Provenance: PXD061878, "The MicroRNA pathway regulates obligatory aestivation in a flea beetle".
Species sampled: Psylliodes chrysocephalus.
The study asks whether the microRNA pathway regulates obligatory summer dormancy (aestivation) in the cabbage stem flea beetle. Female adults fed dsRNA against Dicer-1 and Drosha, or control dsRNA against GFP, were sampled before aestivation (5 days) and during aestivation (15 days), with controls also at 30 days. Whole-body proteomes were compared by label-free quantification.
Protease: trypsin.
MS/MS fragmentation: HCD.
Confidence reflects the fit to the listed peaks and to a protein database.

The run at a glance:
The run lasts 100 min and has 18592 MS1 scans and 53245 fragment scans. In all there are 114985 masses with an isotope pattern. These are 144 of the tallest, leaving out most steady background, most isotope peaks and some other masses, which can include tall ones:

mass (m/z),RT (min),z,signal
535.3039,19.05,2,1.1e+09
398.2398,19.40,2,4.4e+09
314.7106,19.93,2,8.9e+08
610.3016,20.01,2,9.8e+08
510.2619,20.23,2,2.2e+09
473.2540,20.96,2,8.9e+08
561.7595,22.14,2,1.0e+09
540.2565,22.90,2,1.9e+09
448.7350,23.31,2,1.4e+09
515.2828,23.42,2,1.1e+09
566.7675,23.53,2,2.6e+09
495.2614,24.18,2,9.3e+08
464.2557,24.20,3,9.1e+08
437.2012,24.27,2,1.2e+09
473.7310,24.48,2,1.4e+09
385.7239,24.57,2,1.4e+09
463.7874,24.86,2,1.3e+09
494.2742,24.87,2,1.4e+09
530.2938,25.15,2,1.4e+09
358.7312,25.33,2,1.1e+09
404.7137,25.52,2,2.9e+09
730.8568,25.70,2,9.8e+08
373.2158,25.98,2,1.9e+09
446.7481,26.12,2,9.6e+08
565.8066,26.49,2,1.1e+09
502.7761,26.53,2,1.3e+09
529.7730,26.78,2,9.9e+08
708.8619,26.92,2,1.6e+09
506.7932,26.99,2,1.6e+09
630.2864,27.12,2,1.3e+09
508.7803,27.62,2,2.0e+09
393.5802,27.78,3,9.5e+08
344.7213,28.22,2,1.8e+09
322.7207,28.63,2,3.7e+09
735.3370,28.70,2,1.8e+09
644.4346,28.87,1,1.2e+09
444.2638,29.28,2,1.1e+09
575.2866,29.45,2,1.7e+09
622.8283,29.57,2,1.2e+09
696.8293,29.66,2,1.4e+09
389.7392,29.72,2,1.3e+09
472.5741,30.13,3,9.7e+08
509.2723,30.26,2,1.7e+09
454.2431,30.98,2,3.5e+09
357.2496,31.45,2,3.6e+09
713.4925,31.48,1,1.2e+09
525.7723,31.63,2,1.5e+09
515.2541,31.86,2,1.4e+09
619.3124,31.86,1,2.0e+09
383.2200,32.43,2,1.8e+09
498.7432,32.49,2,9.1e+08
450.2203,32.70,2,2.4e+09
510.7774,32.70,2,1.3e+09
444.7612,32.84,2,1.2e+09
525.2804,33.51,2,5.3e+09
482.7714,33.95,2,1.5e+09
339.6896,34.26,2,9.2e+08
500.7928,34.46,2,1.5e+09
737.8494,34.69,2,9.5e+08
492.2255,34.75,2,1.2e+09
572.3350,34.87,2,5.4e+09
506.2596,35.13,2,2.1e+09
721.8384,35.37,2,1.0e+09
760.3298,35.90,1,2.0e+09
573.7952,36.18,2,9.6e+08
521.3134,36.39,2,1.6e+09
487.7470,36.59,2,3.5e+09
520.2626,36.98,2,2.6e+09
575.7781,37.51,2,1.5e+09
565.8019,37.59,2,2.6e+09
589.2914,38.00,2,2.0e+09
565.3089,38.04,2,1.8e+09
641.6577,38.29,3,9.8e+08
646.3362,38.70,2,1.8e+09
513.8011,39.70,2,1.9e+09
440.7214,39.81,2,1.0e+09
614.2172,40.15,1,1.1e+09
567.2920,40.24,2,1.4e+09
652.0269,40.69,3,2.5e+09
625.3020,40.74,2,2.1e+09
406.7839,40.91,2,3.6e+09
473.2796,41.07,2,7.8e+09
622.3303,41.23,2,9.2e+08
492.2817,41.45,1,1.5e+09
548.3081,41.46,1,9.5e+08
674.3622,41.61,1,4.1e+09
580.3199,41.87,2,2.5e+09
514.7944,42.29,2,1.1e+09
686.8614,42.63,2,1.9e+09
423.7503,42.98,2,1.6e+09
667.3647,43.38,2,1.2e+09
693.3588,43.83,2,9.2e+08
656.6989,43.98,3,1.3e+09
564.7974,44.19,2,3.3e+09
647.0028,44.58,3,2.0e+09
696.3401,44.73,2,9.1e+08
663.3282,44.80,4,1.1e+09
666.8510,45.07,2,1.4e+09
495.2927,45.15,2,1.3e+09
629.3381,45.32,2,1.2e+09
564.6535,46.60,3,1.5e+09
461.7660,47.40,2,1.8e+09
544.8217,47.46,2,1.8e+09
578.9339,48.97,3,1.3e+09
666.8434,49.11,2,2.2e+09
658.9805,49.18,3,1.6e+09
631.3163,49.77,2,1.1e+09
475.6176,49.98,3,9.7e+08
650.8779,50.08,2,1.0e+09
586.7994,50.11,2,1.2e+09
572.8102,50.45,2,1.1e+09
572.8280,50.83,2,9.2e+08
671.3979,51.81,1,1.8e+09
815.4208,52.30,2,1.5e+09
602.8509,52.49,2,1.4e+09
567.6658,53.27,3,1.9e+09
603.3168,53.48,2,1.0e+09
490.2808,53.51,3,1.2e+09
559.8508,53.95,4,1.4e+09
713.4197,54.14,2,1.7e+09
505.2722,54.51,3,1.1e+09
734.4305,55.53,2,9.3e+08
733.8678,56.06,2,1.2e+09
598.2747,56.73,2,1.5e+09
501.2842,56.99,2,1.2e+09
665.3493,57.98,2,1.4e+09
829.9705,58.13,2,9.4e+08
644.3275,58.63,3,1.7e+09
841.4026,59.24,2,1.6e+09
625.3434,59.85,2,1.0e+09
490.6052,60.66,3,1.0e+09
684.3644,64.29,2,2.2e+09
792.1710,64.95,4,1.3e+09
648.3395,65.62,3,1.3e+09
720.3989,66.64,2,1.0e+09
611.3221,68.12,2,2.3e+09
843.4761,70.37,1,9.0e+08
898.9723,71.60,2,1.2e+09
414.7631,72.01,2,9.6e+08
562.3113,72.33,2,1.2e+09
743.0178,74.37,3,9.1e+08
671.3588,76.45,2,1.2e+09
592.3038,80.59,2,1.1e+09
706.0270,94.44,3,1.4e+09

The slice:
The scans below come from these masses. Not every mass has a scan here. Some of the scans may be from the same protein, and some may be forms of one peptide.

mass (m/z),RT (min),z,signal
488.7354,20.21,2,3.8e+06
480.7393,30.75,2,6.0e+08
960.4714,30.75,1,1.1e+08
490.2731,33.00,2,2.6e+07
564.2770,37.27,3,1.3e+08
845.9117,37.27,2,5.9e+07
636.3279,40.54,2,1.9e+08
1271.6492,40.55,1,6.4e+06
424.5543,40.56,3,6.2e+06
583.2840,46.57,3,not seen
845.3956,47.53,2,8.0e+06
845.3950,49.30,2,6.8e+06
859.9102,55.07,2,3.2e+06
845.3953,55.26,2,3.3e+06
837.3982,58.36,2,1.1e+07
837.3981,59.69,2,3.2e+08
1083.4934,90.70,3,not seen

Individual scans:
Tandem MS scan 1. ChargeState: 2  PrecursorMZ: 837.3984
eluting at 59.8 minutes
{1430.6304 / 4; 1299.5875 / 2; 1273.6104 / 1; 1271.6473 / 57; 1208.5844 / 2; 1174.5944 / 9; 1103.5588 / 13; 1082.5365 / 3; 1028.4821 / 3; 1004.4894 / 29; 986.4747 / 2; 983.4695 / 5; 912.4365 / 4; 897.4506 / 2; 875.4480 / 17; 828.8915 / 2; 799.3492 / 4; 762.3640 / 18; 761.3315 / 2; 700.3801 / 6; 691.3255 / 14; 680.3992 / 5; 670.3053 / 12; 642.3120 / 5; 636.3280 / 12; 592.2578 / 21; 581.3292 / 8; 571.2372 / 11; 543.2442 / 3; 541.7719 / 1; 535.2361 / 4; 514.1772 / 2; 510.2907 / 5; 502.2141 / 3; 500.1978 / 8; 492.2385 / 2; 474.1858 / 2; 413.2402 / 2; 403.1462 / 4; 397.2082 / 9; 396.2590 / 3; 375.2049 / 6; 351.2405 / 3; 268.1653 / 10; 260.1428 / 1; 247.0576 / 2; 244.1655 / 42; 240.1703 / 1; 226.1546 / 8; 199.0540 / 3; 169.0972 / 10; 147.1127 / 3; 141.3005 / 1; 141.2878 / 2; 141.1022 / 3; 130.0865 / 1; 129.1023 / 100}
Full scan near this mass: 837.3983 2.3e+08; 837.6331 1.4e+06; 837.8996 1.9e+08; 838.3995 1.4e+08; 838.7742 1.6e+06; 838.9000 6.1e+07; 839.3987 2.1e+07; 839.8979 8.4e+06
Ranked matches:
- C(+39.99)MKPAVELAVGC(+57.02)MPK [likely]
Source protein: Uncharacterized protein (PSYICH_LOCUS2975, A0A9P0CKX7), if the peptide is right
Ions assigned:
129.1023 y1-H2O
130.0865 y1-NH3
141.1022 int(PA-CO)
147.1127 y1
169.0972 int(PA)
226.1546 y2-H2O
244.1655 y2
247.0576 a2
260.1428 int(MK)
268.1653 int(PAV)
375.2049 y3
396.2590 int(KPAV)
397.2082 int(PAVE)
403.1462 b3
413.2402 int(AVEL)
492.2385 b9++
500.1978 b4
510.2907 int(PAVEL)
535.2361 y4
541.7719 b10++
543.2442 a5
571.2372 b5
581.3292 int(PAVELA)
592.2578 y5
636.3280 y12++
642.3120 a6
670.3053 b6
691.3255 y6
700.3801 y13++
762.3640 y7
799.3492 b7
828.8915 parent-NH3++
875.4480 y8
912.4365 b8
983.4695 b9
986.4747 y9-H2O
1004.4894 y9
1082.5365 b10
1103.5588 y10
1174.5944 y11
1271.6473 y12
1299.5875 b12
1430.6304 b13

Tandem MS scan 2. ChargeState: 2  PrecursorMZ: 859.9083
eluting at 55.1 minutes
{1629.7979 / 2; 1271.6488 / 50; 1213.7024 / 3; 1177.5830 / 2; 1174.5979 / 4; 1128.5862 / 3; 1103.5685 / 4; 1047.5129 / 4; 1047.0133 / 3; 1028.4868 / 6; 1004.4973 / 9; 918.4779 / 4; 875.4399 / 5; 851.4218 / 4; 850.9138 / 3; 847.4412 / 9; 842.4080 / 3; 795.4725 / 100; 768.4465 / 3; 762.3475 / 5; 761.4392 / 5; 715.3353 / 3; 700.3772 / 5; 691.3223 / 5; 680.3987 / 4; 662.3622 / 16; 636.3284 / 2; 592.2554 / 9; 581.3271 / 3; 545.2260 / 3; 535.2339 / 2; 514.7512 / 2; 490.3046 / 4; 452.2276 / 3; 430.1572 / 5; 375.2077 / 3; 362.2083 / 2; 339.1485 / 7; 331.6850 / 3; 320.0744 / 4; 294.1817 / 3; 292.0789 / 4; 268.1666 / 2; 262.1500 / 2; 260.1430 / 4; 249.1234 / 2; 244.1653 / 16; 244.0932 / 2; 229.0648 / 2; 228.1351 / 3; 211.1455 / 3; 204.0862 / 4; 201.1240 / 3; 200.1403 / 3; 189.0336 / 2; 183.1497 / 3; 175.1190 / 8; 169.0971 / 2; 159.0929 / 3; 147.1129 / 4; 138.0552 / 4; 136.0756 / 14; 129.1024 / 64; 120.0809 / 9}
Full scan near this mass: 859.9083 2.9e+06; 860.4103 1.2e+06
Ranked matches:
- (+27.99)-C(+57.02)MKPAVELAVGC(+57.02)MPK [probable]
Source protein: Uncharacterized protein (PSYICH_LOCUS2975, A0A9P0CKX7)
Ions assigned:
129.1024 y1-H2O
147.1129 y1
189.0336 b1
228.1351 int(AVG)
244.1653 y2
268.1666 int(PAV)
292.0789 a2
320.0744 b2
375.2077 y3
430.1572 b3-H2O
514.7512 b9++
535.2339 y4
545.2260 b4
581.3271 int(PAVELA)
592.2554 y5
636.3284 y12++
691.3223 y6
700.3772 y13++
715.3353 b6
850.9138 parent-H2O++
851.4218 parent-H2O++ isotope
875.4399 y8
1004.4973 y9
1028.4868 b9
1103.5685 y10
1174.5979 y11
1271.6488 y12

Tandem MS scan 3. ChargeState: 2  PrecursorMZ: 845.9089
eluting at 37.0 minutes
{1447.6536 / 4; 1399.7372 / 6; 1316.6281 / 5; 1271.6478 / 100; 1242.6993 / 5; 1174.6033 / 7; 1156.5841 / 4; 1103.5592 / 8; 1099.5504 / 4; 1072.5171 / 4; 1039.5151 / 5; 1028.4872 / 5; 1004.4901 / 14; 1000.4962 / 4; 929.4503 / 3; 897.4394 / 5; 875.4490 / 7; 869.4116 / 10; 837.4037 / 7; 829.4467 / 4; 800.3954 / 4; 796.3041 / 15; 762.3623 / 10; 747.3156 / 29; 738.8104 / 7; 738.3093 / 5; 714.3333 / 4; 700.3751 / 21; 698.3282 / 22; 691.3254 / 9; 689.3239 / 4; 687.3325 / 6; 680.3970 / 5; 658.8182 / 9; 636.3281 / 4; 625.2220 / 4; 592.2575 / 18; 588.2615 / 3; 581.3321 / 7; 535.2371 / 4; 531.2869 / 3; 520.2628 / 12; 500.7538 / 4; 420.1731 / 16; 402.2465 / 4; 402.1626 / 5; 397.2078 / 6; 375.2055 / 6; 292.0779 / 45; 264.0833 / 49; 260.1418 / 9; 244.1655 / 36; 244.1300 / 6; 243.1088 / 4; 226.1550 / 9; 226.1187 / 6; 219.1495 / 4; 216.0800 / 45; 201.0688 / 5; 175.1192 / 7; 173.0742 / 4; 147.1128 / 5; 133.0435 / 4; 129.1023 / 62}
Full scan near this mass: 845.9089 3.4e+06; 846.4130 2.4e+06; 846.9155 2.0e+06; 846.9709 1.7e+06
Against scan 2, the neutral mass is about 28.00 Da lighter. Shared peaks include scan 2's y6, y8, y9, y10, y11, y12, y12++ and y13++. Shifted by that mass, divided by the ion's charge: scan 2's b2 to 292.0779, b6 to 687.3325, b9 to 1000.4962, b9++ to 500.7538.
Ranked matches:
- C(+57.02)MKPAVELAVGC(+57.02)MPK [confident]
Source protein: Uncharacterized protein (PSYICH_LOCUS2975, A0A9P0CKX7)
Ions assigned:
129.1023 y1-H2O
133.0435 a1
147.1128 y1
226.1550 y2-H2O
244.1655 y2
260.1418 int(MK)
264.0833 a2
292.0779 b2
375.2055 y3
397.2078 int(PAVE)
402.1626 b3-H2O
420.1731 b3
500.7538 b9++
535.2371 y4
581.3321 int(PAVELA)
588.2615 b5
592.2575 y5
636.3281 y12++
687.3325 b6
691.3254 y6
700.3751 y13++
762.3623 y7
837.4037 parent-NH3++
875.4490 y8
929.4503 b8
1000.4962 b9
1004.4901 y9
1103.5592 y10
1156.5841 b11
1174.6033 y11
1271.6478 y12
1399.7372 y13
1447.6536 b13

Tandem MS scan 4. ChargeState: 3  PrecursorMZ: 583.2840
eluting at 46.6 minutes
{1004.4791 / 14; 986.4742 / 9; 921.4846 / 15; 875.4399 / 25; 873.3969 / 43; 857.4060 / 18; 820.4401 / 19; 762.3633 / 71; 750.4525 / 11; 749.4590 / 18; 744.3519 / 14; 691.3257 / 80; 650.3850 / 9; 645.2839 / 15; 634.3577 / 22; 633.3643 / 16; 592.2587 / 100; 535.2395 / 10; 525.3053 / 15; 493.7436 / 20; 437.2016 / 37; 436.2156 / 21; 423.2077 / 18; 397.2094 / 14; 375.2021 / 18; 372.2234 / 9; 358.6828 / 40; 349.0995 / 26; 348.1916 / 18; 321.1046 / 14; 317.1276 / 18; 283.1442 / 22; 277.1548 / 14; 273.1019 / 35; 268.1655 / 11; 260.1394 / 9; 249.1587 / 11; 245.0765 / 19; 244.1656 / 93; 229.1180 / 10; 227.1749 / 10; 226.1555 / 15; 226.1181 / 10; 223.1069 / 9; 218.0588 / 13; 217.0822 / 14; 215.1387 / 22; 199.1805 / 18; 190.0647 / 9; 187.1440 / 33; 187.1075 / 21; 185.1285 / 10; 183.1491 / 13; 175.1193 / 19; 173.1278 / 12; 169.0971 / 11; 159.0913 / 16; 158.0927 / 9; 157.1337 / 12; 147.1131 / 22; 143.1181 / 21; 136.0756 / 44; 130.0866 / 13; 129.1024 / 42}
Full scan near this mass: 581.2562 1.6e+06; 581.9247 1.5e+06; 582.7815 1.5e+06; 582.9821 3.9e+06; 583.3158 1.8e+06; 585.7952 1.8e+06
Against scan 3, this peptide measures about 57.03 Da heavier. Shared peaks include scan 3's y2, y3, y4, y5, y6, y7, y8 and y9. Shifted by that mass: scan 3's b2 to 349.0995, b5 to 645.2839, b6 to 744.3519, b8 to 986.4742.
Ranked matches:
- (+57.02)-C(+57.02)MKPAVELAVGC(+57.02)MPK [probable]
Source protein: Uncharacterized protein (PSYICH_LOCUS2975, A0A9P0CKX7)
Ions assigned:
129.1024 y1-H2O
130.0866 y1-NH3
147.1131 y1
157.1337 int(LA-CO)
169.0971 int(PA)
185.1285 int(LA)
190.0647 a1
218.0588 b1
226.1555 y2-H2O
229.1180 int(VE)
244.1656 y2
268.1655 int(PAV)
317.1276 int(VGC(+57.02))
321.1046 a2
349.0995 b2
375.2021 y3
397.2094 int(PAVE)
437.2016 b7++
493.7436 b8++
535.2395 y4
592.2587 y5
645.2839 b5
691.3257 y6
744.3519 b6
762.3633 y7
873.3969 b7
875.4399 y8
986.4742 b8
1004.4791 y9

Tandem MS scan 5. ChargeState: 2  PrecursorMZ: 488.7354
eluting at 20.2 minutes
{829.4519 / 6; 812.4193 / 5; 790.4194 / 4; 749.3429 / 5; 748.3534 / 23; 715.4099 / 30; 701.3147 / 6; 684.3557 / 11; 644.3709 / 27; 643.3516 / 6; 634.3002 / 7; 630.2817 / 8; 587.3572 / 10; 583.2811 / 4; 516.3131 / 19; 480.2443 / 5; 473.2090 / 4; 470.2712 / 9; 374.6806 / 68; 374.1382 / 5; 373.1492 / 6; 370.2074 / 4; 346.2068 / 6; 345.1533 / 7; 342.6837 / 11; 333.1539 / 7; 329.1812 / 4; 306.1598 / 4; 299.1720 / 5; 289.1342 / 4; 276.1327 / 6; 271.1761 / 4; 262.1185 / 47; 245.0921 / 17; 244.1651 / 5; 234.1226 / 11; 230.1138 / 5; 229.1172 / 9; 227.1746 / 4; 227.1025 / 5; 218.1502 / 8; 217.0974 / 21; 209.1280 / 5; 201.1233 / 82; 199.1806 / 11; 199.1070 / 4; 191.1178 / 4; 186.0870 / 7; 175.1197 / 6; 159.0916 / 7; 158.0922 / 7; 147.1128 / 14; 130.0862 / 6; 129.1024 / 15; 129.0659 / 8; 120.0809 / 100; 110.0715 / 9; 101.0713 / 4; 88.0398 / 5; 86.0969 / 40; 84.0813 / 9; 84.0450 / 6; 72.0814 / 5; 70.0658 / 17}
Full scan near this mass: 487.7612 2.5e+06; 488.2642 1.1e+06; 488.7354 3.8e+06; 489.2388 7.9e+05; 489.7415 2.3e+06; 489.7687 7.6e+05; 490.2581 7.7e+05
Ranked matches:
- DIPEM(+15.99)VEK [likely]
Source protein: Uncharacterized protein (PSYICH_LOCUS2975, A0A9P0CKX7), if the peptide is right
Ions assigned:
70.0658 imm. P
72.0814 imm. V
84.0450 imm. E-H2O
84.0813 imm. K-NH3
86.0969 imm. L/I
88.0398 a1
129.1024 y1-H2O
130.0862 y1-NH3
147.1128 y1
201.1233 a2
229.1172 b2
342.6837 y6-CH4SO++
374.1382 int(PEM(+15.99))
374.6806 y6++
473.2090 int(PEM(+15.99)V)
684.3557 y6-CH4SO
701.3147 b6
748.3534 y6

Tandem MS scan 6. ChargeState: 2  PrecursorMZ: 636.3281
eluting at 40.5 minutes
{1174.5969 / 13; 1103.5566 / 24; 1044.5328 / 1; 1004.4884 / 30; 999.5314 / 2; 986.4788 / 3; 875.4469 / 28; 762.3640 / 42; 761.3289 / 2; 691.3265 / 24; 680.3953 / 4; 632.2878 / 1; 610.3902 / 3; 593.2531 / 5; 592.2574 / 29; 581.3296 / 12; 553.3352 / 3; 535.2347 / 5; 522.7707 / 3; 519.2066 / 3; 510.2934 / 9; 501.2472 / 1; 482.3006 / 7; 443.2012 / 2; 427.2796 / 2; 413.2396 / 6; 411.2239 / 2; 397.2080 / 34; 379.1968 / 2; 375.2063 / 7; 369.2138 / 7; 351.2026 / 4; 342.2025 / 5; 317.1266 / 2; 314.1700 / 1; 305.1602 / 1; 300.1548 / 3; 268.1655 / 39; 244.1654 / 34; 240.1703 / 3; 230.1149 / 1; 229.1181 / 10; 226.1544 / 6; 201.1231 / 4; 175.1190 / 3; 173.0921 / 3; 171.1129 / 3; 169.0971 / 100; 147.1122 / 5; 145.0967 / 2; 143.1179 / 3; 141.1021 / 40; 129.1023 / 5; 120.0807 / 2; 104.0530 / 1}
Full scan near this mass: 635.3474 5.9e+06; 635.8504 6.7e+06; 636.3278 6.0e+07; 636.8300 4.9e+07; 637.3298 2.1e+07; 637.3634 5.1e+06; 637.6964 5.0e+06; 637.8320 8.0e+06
Relative to scan 3, the neutral mass is about 419.16 Da lighter. Recurring here: that scan's y4, y5, y6, y7, y8, y9, y10 and y11. Shifted by that mass: scan 3's b5 to 169.0971 (b2 here), b6 to 268.1655 (b3 here), b8 to 510.2934 (b5 here), b9 to 581.3296 (b6 here).
Ranked matches:
- PAVELAVGC(+57.02)MPK [confident]
Source protein: Uncharacterized protein (PSYICH_LOCUS2975, A0A9P0CKX7)
Ions assigned:
104.0530 imm. M
129.1023 y1-H2O
141.1021 a2
143.1179 int(AV-CO)
147.1122 y1
169.0971 b2
171.1129 int(AV)
201.1231 int(VE-CO)
226.1544 y2-H2O
229.1181 int(VE)
240.1703 a3
244.1654 y2
268.1655 b3
300.1548 int(AVE)
314.1700 int(ELA)
317.1266 int(VGC(+57.02))
342.2025 int(VEL)
369.2138 a4
375.2063 y3
379.1968 b4-H2O
397.2080 b4
413.2396 int(AVEL)
482.3006 a5
510.2934 b5
535.2347 y4
553.3352 a6
581.3296 b6
592.2574 y5
680.3953 b7
691.3265 y6
762.3640 y7
875.4469 y8
986.4788 y9-H2O
1004.4884 y9
1103.5566 y10
1174.5969 y11

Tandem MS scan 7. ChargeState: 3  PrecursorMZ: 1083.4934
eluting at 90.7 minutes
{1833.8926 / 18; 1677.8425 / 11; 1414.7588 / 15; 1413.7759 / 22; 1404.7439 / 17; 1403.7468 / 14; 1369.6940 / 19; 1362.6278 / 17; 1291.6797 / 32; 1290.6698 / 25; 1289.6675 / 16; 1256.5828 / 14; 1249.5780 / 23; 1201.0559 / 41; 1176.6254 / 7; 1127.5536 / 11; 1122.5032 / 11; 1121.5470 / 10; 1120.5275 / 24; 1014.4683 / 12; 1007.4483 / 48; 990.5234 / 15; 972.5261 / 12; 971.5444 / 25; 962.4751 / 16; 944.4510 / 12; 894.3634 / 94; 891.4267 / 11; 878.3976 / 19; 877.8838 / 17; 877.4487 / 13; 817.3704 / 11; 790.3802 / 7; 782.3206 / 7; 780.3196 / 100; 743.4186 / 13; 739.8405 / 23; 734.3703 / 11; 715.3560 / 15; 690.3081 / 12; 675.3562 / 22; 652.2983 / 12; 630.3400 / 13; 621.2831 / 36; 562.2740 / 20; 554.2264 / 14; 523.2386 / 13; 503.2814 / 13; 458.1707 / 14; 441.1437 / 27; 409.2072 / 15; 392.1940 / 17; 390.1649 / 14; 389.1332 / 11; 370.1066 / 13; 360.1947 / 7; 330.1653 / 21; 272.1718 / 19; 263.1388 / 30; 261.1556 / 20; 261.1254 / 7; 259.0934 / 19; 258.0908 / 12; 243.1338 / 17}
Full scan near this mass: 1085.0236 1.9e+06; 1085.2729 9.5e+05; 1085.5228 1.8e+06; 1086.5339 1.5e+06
Ranked matches:
- IVM(+15.99)AMIDTAC(+57.02)SSTVEEMLELLNPC(+57.02)MMNK via the M+1 peak [probable]
Source protein: Uncharacterized protein (PSYICH_LOCUS2975, A0A9P0CKX7)
Ions assigned:
261.1556 y2
330.1653 int(IDT)
360.1947 b3
389.1332 int(PC(+57.02)M)
392.1940 y3
523.2386 y4
562.2740 b5
675.3562 b6
780.3196 y6
790.3802 b7
891.4267 b8
894.3634 y7
944.4510 b9-H2O
962.4751 b9
1007.4483 y8
1120.5275 y9
1122.5032 b10
1249.5780 y10

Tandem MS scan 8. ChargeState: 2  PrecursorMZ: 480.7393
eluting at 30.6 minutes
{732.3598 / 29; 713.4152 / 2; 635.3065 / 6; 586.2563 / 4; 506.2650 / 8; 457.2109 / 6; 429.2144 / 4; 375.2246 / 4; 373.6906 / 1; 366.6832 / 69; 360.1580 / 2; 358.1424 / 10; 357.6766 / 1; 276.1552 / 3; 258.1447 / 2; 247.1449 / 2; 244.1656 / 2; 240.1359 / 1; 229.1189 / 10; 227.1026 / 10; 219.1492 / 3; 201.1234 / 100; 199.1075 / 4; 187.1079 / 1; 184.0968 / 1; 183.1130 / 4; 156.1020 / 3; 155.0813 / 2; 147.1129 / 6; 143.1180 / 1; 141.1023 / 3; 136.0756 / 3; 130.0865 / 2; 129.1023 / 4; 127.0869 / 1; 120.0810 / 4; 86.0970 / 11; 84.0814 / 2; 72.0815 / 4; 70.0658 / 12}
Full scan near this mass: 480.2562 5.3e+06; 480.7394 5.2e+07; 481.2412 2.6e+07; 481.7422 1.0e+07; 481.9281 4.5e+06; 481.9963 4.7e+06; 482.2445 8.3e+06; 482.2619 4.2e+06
Ranked matches:
- DIPEMVEK [confident]
Source protein: Uncharacterized protein (PSYICH_LOCUS2975, A0A9P0CKX7)
Ions assigned:
70.0658 imm. P
72.0815 imm. V
84.0814 imm. K-NH3
86.0970 imm. L/I
129.1023 y1-H2O
130.0865 y1-NH3
147.1129 y1
199.1075 int(PE-CO)
201.1234 a2
227.1026 int(PE)
229.1189 b2
258.1447 y2-H2O
276.1552 y2
357.6766 y6-H2O++
358.1424 int(PEM)
360.1580 int(EMV)
366.6832 y6++
375.2246 y3
457.2109 int(PEMV)
506.2650 y4
586.2563 b5
635.3065 y5
732.3598 y6

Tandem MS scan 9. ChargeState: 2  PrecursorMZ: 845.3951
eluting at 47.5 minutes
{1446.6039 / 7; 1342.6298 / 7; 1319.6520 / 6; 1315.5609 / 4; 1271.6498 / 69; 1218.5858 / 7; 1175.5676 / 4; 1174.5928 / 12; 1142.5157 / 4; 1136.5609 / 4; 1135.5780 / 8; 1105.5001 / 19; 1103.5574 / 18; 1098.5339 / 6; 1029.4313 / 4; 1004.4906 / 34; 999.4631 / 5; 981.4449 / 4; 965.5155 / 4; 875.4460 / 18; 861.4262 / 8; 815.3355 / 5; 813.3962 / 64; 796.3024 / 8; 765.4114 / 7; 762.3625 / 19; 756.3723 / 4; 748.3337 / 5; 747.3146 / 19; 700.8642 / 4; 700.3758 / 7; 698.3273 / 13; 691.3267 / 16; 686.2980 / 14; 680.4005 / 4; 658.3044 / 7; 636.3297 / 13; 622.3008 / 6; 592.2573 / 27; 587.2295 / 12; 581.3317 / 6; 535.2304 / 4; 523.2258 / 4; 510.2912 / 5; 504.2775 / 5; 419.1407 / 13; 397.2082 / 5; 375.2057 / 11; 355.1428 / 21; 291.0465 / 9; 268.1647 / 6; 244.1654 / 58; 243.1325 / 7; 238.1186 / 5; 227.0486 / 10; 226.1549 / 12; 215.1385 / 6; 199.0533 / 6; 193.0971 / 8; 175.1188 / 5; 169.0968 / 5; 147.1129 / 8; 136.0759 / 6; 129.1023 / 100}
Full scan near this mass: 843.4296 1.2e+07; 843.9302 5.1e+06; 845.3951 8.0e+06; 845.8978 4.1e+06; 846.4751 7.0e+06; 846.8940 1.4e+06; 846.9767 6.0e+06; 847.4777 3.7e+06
Relative to scan 3, the neutral mass is about 1.03 Da lighter. Recurring here: that scan's y7, y8, y9, y10, y11, y12, y12++ and y13++. Moved by the same mass: scan 3's b2 to 291.0465, b3 to 419.1407, b5 to 587.2295, b6 to 686.2980, b9 to 999.4631.
Ranked matches:
- C(+39.99)M(+15.99)KPAVELAVGC(+57.02)MPK [probable]
Source protein: Uncharacterized protein (PSYICH_LOCUS2975, A0A9P0CKX7)
Ions assigned:
129.1023 y1-H2O
147.1129 y1
169.0968 int(PA)
215.1385 int(EL-CO)
226.1549 y2-H2O
227.0486 b2-CH4SO
243.1325 int(EL)
244.1654 y2
268.1647 int(PAV)
291.0465 b2
355.1428 b3-CH4SO
375.2057 y3
397.2082 int(PAVE)
419.1407 b3
510.2912 int(PAVEL)
535.2304 y4
581.3317 int(PAVELA)
587.2295 b5
592.2573 y5
622.3008 b6-CH4SO
636.3297 y12++
658.3044 a6
686.2980 b6
691.3267 y6
700.3758 y13++
762.3625 y7
813.3962 parent-CH4SO++
815.3355 b7
875.4460 y8
981.4449 b9-H2O
999.4631 b9
1004.4906 y9
1098.5339 b10
1103.5574 y10
1174.5928 y11
1271.6498 y12

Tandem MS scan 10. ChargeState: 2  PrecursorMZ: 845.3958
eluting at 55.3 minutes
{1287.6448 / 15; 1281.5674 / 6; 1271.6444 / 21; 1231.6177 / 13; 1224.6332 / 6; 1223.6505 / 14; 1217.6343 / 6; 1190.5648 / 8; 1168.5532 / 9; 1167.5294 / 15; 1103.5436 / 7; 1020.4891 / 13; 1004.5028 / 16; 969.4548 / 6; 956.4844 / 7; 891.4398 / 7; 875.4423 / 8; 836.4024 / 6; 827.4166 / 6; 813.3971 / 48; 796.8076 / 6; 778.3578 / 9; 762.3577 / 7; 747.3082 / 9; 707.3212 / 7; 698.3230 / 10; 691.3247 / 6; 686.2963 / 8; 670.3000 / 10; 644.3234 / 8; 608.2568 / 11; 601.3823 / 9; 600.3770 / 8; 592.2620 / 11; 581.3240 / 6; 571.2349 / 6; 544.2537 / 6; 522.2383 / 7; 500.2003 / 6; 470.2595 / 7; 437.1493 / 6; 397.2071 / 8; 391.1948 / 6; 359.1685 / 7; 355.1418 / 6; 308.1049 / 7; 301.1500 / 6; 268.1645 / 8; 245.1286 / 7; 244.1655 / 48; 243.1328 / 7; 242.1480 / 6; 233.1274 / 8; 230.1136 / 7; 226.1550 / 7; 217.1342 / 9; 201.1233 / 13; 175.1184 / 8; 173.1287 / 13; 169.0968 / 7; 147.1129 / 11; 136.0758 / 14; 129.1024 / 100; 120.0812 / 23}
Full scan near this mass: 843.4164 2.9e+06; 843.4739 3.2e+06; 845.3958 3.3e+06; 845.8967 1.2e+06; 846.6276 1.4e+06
Ranked matches:
- C(+39.99)MKPAVELAVGC(+57.02)M(+15.99)PK [likely]
Source protein: Uncharacterized protein (PSYICH_LOCUS2975, A0A9P0CKX7), if the peptide is right
Ions assigned:
129.1024 y1-H2O
147.1129 y1
226.1550 y2-H2O
244.1655 y2
268.1645 int(PAV)
391.1948 y3
397.2071 int(PAVE)
500.2003 b4
544.2537 y5-CH4SO
571.2349 b5
608.2568 y5
644.3234 y12++
670.3000 b6
707.3212 y6
778.3578 y7
813.3971 parent-CH4SO++
836.4024 parent-H2O++
891.4398 y8
956.4844 y9-CH4SO
1020.4891 y9
1223.6505 y12-CH4SO
1281.5674 b12-H2O
1287.6448 y12

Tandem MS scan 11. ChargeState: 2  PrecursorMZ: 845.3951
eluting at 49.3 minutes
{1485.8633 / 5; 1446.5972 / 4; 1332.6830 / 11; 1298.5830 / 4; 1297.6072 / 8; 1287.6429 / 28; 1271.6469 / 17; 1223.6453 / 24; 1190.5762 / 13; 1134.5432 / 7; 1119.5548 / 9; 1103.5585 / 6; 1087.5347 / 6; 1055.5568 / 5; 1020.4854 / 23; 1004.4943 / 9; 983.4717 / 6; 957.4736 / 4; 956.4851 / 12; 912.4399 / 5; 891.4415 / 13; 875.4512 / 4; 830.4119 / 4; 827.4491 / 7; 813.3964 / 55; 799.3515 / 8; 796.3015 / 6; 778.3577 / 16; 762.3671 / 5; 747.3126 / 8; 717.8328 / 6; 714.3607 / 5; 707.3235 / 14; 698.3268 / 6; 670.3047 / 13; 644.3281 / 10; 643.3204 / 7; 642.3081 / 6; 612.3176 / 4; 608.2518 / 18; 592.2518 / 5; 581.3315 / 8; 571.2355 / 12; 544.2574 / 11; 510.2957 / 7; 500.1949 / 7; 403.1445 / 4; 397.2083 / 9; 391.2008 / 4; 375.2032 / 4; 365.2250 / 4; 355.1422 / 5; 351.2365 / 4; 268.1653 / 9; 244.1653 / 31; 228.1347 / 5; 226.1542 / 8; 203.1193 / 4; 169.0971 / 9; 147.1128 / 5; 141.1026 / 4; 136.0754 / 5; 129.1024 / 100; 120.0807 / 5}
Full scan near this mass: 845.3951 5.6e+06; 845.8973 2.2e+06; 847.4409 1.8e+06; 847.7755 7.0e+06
Ranked matches:
- C(+39.99)MKPAVELAVGC(+57.02)M(+15.99)PK [likely]
Source protein: Uncharacterized protein (PSYICH_LOCUS2975, A0A9P0CKX7), if the peptide is right
Ions assigned:
129.1024 y1-H2O
147.1128 y1
226.1542 y2-H2O
228.1347 int(AVG)
244.1653 y2
268.1653 int(PAV)
391.2008 y3
397.2083 int(PAVE)
403.1445 b3
500.1949 b4
510.2957 int(PAVEL)
544.2574 y5-CH4SO
571.2355 b5
581.3315 int(PAVELA)
608.2518 y5
642.3081 a6
643.3204 y6-CH4SO
644.3281 y12++
670.3047 b6
707.3235 y6
714.3607 y7-CH4SO
778.3577 y7
799.3515 b7
813.3964 parent-CH4SO++
827.4491 y8-CH4SO
891.4415 y8
912.4399 b8
956.4851 y9-CH4SO
983.4717 b9
1020.4854 y9
1055.5568 y10-CH4SO
1119.5548 y10
1223.6453 y12-CH4SO
1287.6429 y12

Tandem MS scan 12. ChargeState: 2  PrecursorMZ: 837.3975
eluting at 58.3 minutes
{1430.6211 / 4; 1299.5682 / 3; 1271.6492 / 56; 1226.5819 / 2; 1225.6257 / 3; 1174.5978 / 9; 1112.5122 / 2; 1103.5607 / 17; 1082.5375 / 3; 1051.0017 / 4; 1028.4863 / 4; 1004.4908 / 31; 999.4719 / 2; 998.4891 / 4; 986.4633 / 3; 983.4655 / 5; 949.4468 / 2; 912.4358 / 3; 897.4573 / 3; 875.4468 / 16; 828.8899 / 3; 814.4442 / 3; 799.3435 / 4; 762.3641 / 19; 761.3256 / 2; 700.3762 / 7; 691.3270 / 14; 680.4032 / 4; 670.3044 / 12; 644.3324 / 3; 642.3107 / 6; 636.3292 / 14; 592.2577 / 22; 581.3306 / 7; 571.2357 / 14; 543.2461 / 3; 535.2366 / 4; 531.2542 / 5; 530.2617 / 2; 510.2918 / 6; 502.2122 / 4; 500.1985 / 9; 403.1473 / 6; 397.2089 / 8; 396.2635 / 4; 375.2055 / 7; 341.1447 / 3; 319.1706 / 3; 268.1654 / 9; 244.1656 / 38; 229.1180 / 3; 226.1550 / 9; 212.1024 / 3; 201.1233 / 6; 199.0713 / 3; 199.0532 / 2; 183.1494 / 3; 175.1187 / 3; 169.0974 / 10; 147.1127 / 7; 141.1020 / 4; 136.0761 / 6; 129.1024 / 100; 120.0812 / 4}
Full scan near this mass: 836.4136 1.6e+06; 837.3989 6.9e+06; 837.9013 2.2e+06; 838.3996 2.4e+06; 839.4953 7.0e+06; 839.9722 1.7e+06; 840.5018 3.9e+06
Compared with scan 9, the neutral mass is about 16.00 Da lighter. Shared peaks include that scan's y7, y8, y9, y10, y11, y12, y12++ and y13++. Shifted by that mass: that scan's b3 to 403.1473, b5 to 571.2357, b6 to 670.3044, b7 to 799.3435, b9 to 983.4655.
Ranked matches:
- C(+39.99)MKPAVELAVGC(+57.02)MPK [likely]
Source protein: Uncharacterized protein (PSYICH_LOCUS2975, A0A9P0CKX7), if the peptide is right
Ions assigned:
129.1024 y1-H2O
141.1020 int(PA-CO)
147.1127 y1
169.0974 int(PA)
201.1233 int(VE-CO)
226.1550 y2-H2O
229.1180 int(VE)
244.1656 y2
268.1654 int(PAV)
375.2055 y3
396.2635 int(KPAV)
397.2089 int(PAVE)
403.1473 b3
500.1985 b4
510.2918 int(PAVEL)
535.2366 y4
571.2357 b5
581.3306 int(PAVELA)
592.2577 y5
636.3292 y12++
642.3107 a6
670.3044 b6
691.3270 y6
700.3762 y13++
762.3641 y7
799.3435 b7
828.8899 parent-NH3++
875.4468 y8
912.4358 b8
983.4655 b9
1004.4908 y9
1082.5375 b10
1103.5607 y10
1174.5978 y11
1271.6492 y12
1430.6211 b13

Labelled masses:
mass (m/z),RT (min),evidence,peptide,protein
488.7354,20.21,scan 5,DIPEM(+15.99)VEK (uncertain),"Uncharacterized protein (A0A9P0CKX7), if the peptide is right"
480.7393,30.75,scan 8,DIPEMVEK,Uncharacterized protein (A0A9P0CKX7)
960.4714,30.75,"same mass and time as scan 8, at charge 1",DIPEMVEK,Uncharacterized protein (A0A9P0CKX7)
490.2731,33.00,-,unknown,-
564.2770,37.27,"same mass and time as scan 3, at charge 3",C(+57.02)MKPAVELAVGC(+57.02)MPK,Uncharacterized protein (A0A9P0CKX7)
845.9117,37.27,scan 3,C(+57.02)MKPAVELAVGC(+57.02)MPK,Uncharacterized protein (A0A9P0CKX7)
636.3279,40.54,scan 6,PAVELAVGC(+57.02)MPK,Uncharacterized protein (A0A9P0CKX7)
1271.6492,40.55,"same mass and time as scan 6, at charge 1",PAVELAVGC(+57.02)MPK,Uncharacterized protein (A0A9P0CKX7)
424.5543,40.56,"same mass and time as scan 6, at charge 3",PAVELAVGC(+57.02)MPK,Uncharacterized protein (A0A9P0CKX7)
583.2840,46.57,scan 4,(+57.02)-C(+57.02)MKPAVELAVGC(+57.02)MPK,Uncharacterized protein (A0A9P0CKX7)
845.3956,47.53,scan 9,C(+39.99)M(+15.99)KPAVELAVGC(+57.02)MPK,Uncharacterized protein (A0A9P0CKX7)
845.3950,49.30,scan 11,C(+39.99)MKPAVELAVGC(+57.02)M(+15.99)PK (uncertain),"Uncharacterized protein (A0A9P0CKX7), if the peptide is right"
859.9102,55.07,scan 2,(+27.99)-C(+57.02)MKPAVELAVGC(+57.02)MPK,Uncharacterized protein (A0A9P0CKX7)
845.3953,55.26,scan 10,C(+39.99)MKPAVELAVGC(+57.02)M(+15.99)PK (uncertain),"Uncharacterized protein (A0A9P0CKX7), if the peptide is right"
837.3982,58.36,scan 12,C(+39.99)MKPAVELAVGC(+57.02)MPK (uncertain),"Uncharacterized protein (A0A9P0CKX7), if the peptide is right"
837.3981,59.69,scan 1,C(+39.99)MKPAVELAVGC(+57.02)MPK (uncertain),"Uncharacterized protein (A0A9P0CKX7), if the peptide is right"
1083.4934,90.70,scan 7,IVM(+15.99)AMIDTAC(+57.02)SSTVEEMLELLNPC(+57.02)MMNK via the M+1 peak,Uncharacterized protein (A0A9P0CKX7)

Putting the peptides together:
- Scans 2, 3, 4, 6, 7, 8 and 9: 4 peptides of Uncharacterized protein (PSYICH_LOCUS2975, A0A9P0CKX7). These scans cover residues 100-114 and 118-153 of its 231 residues. Scans 1, 5, 10, 11 and 12 may belong here too.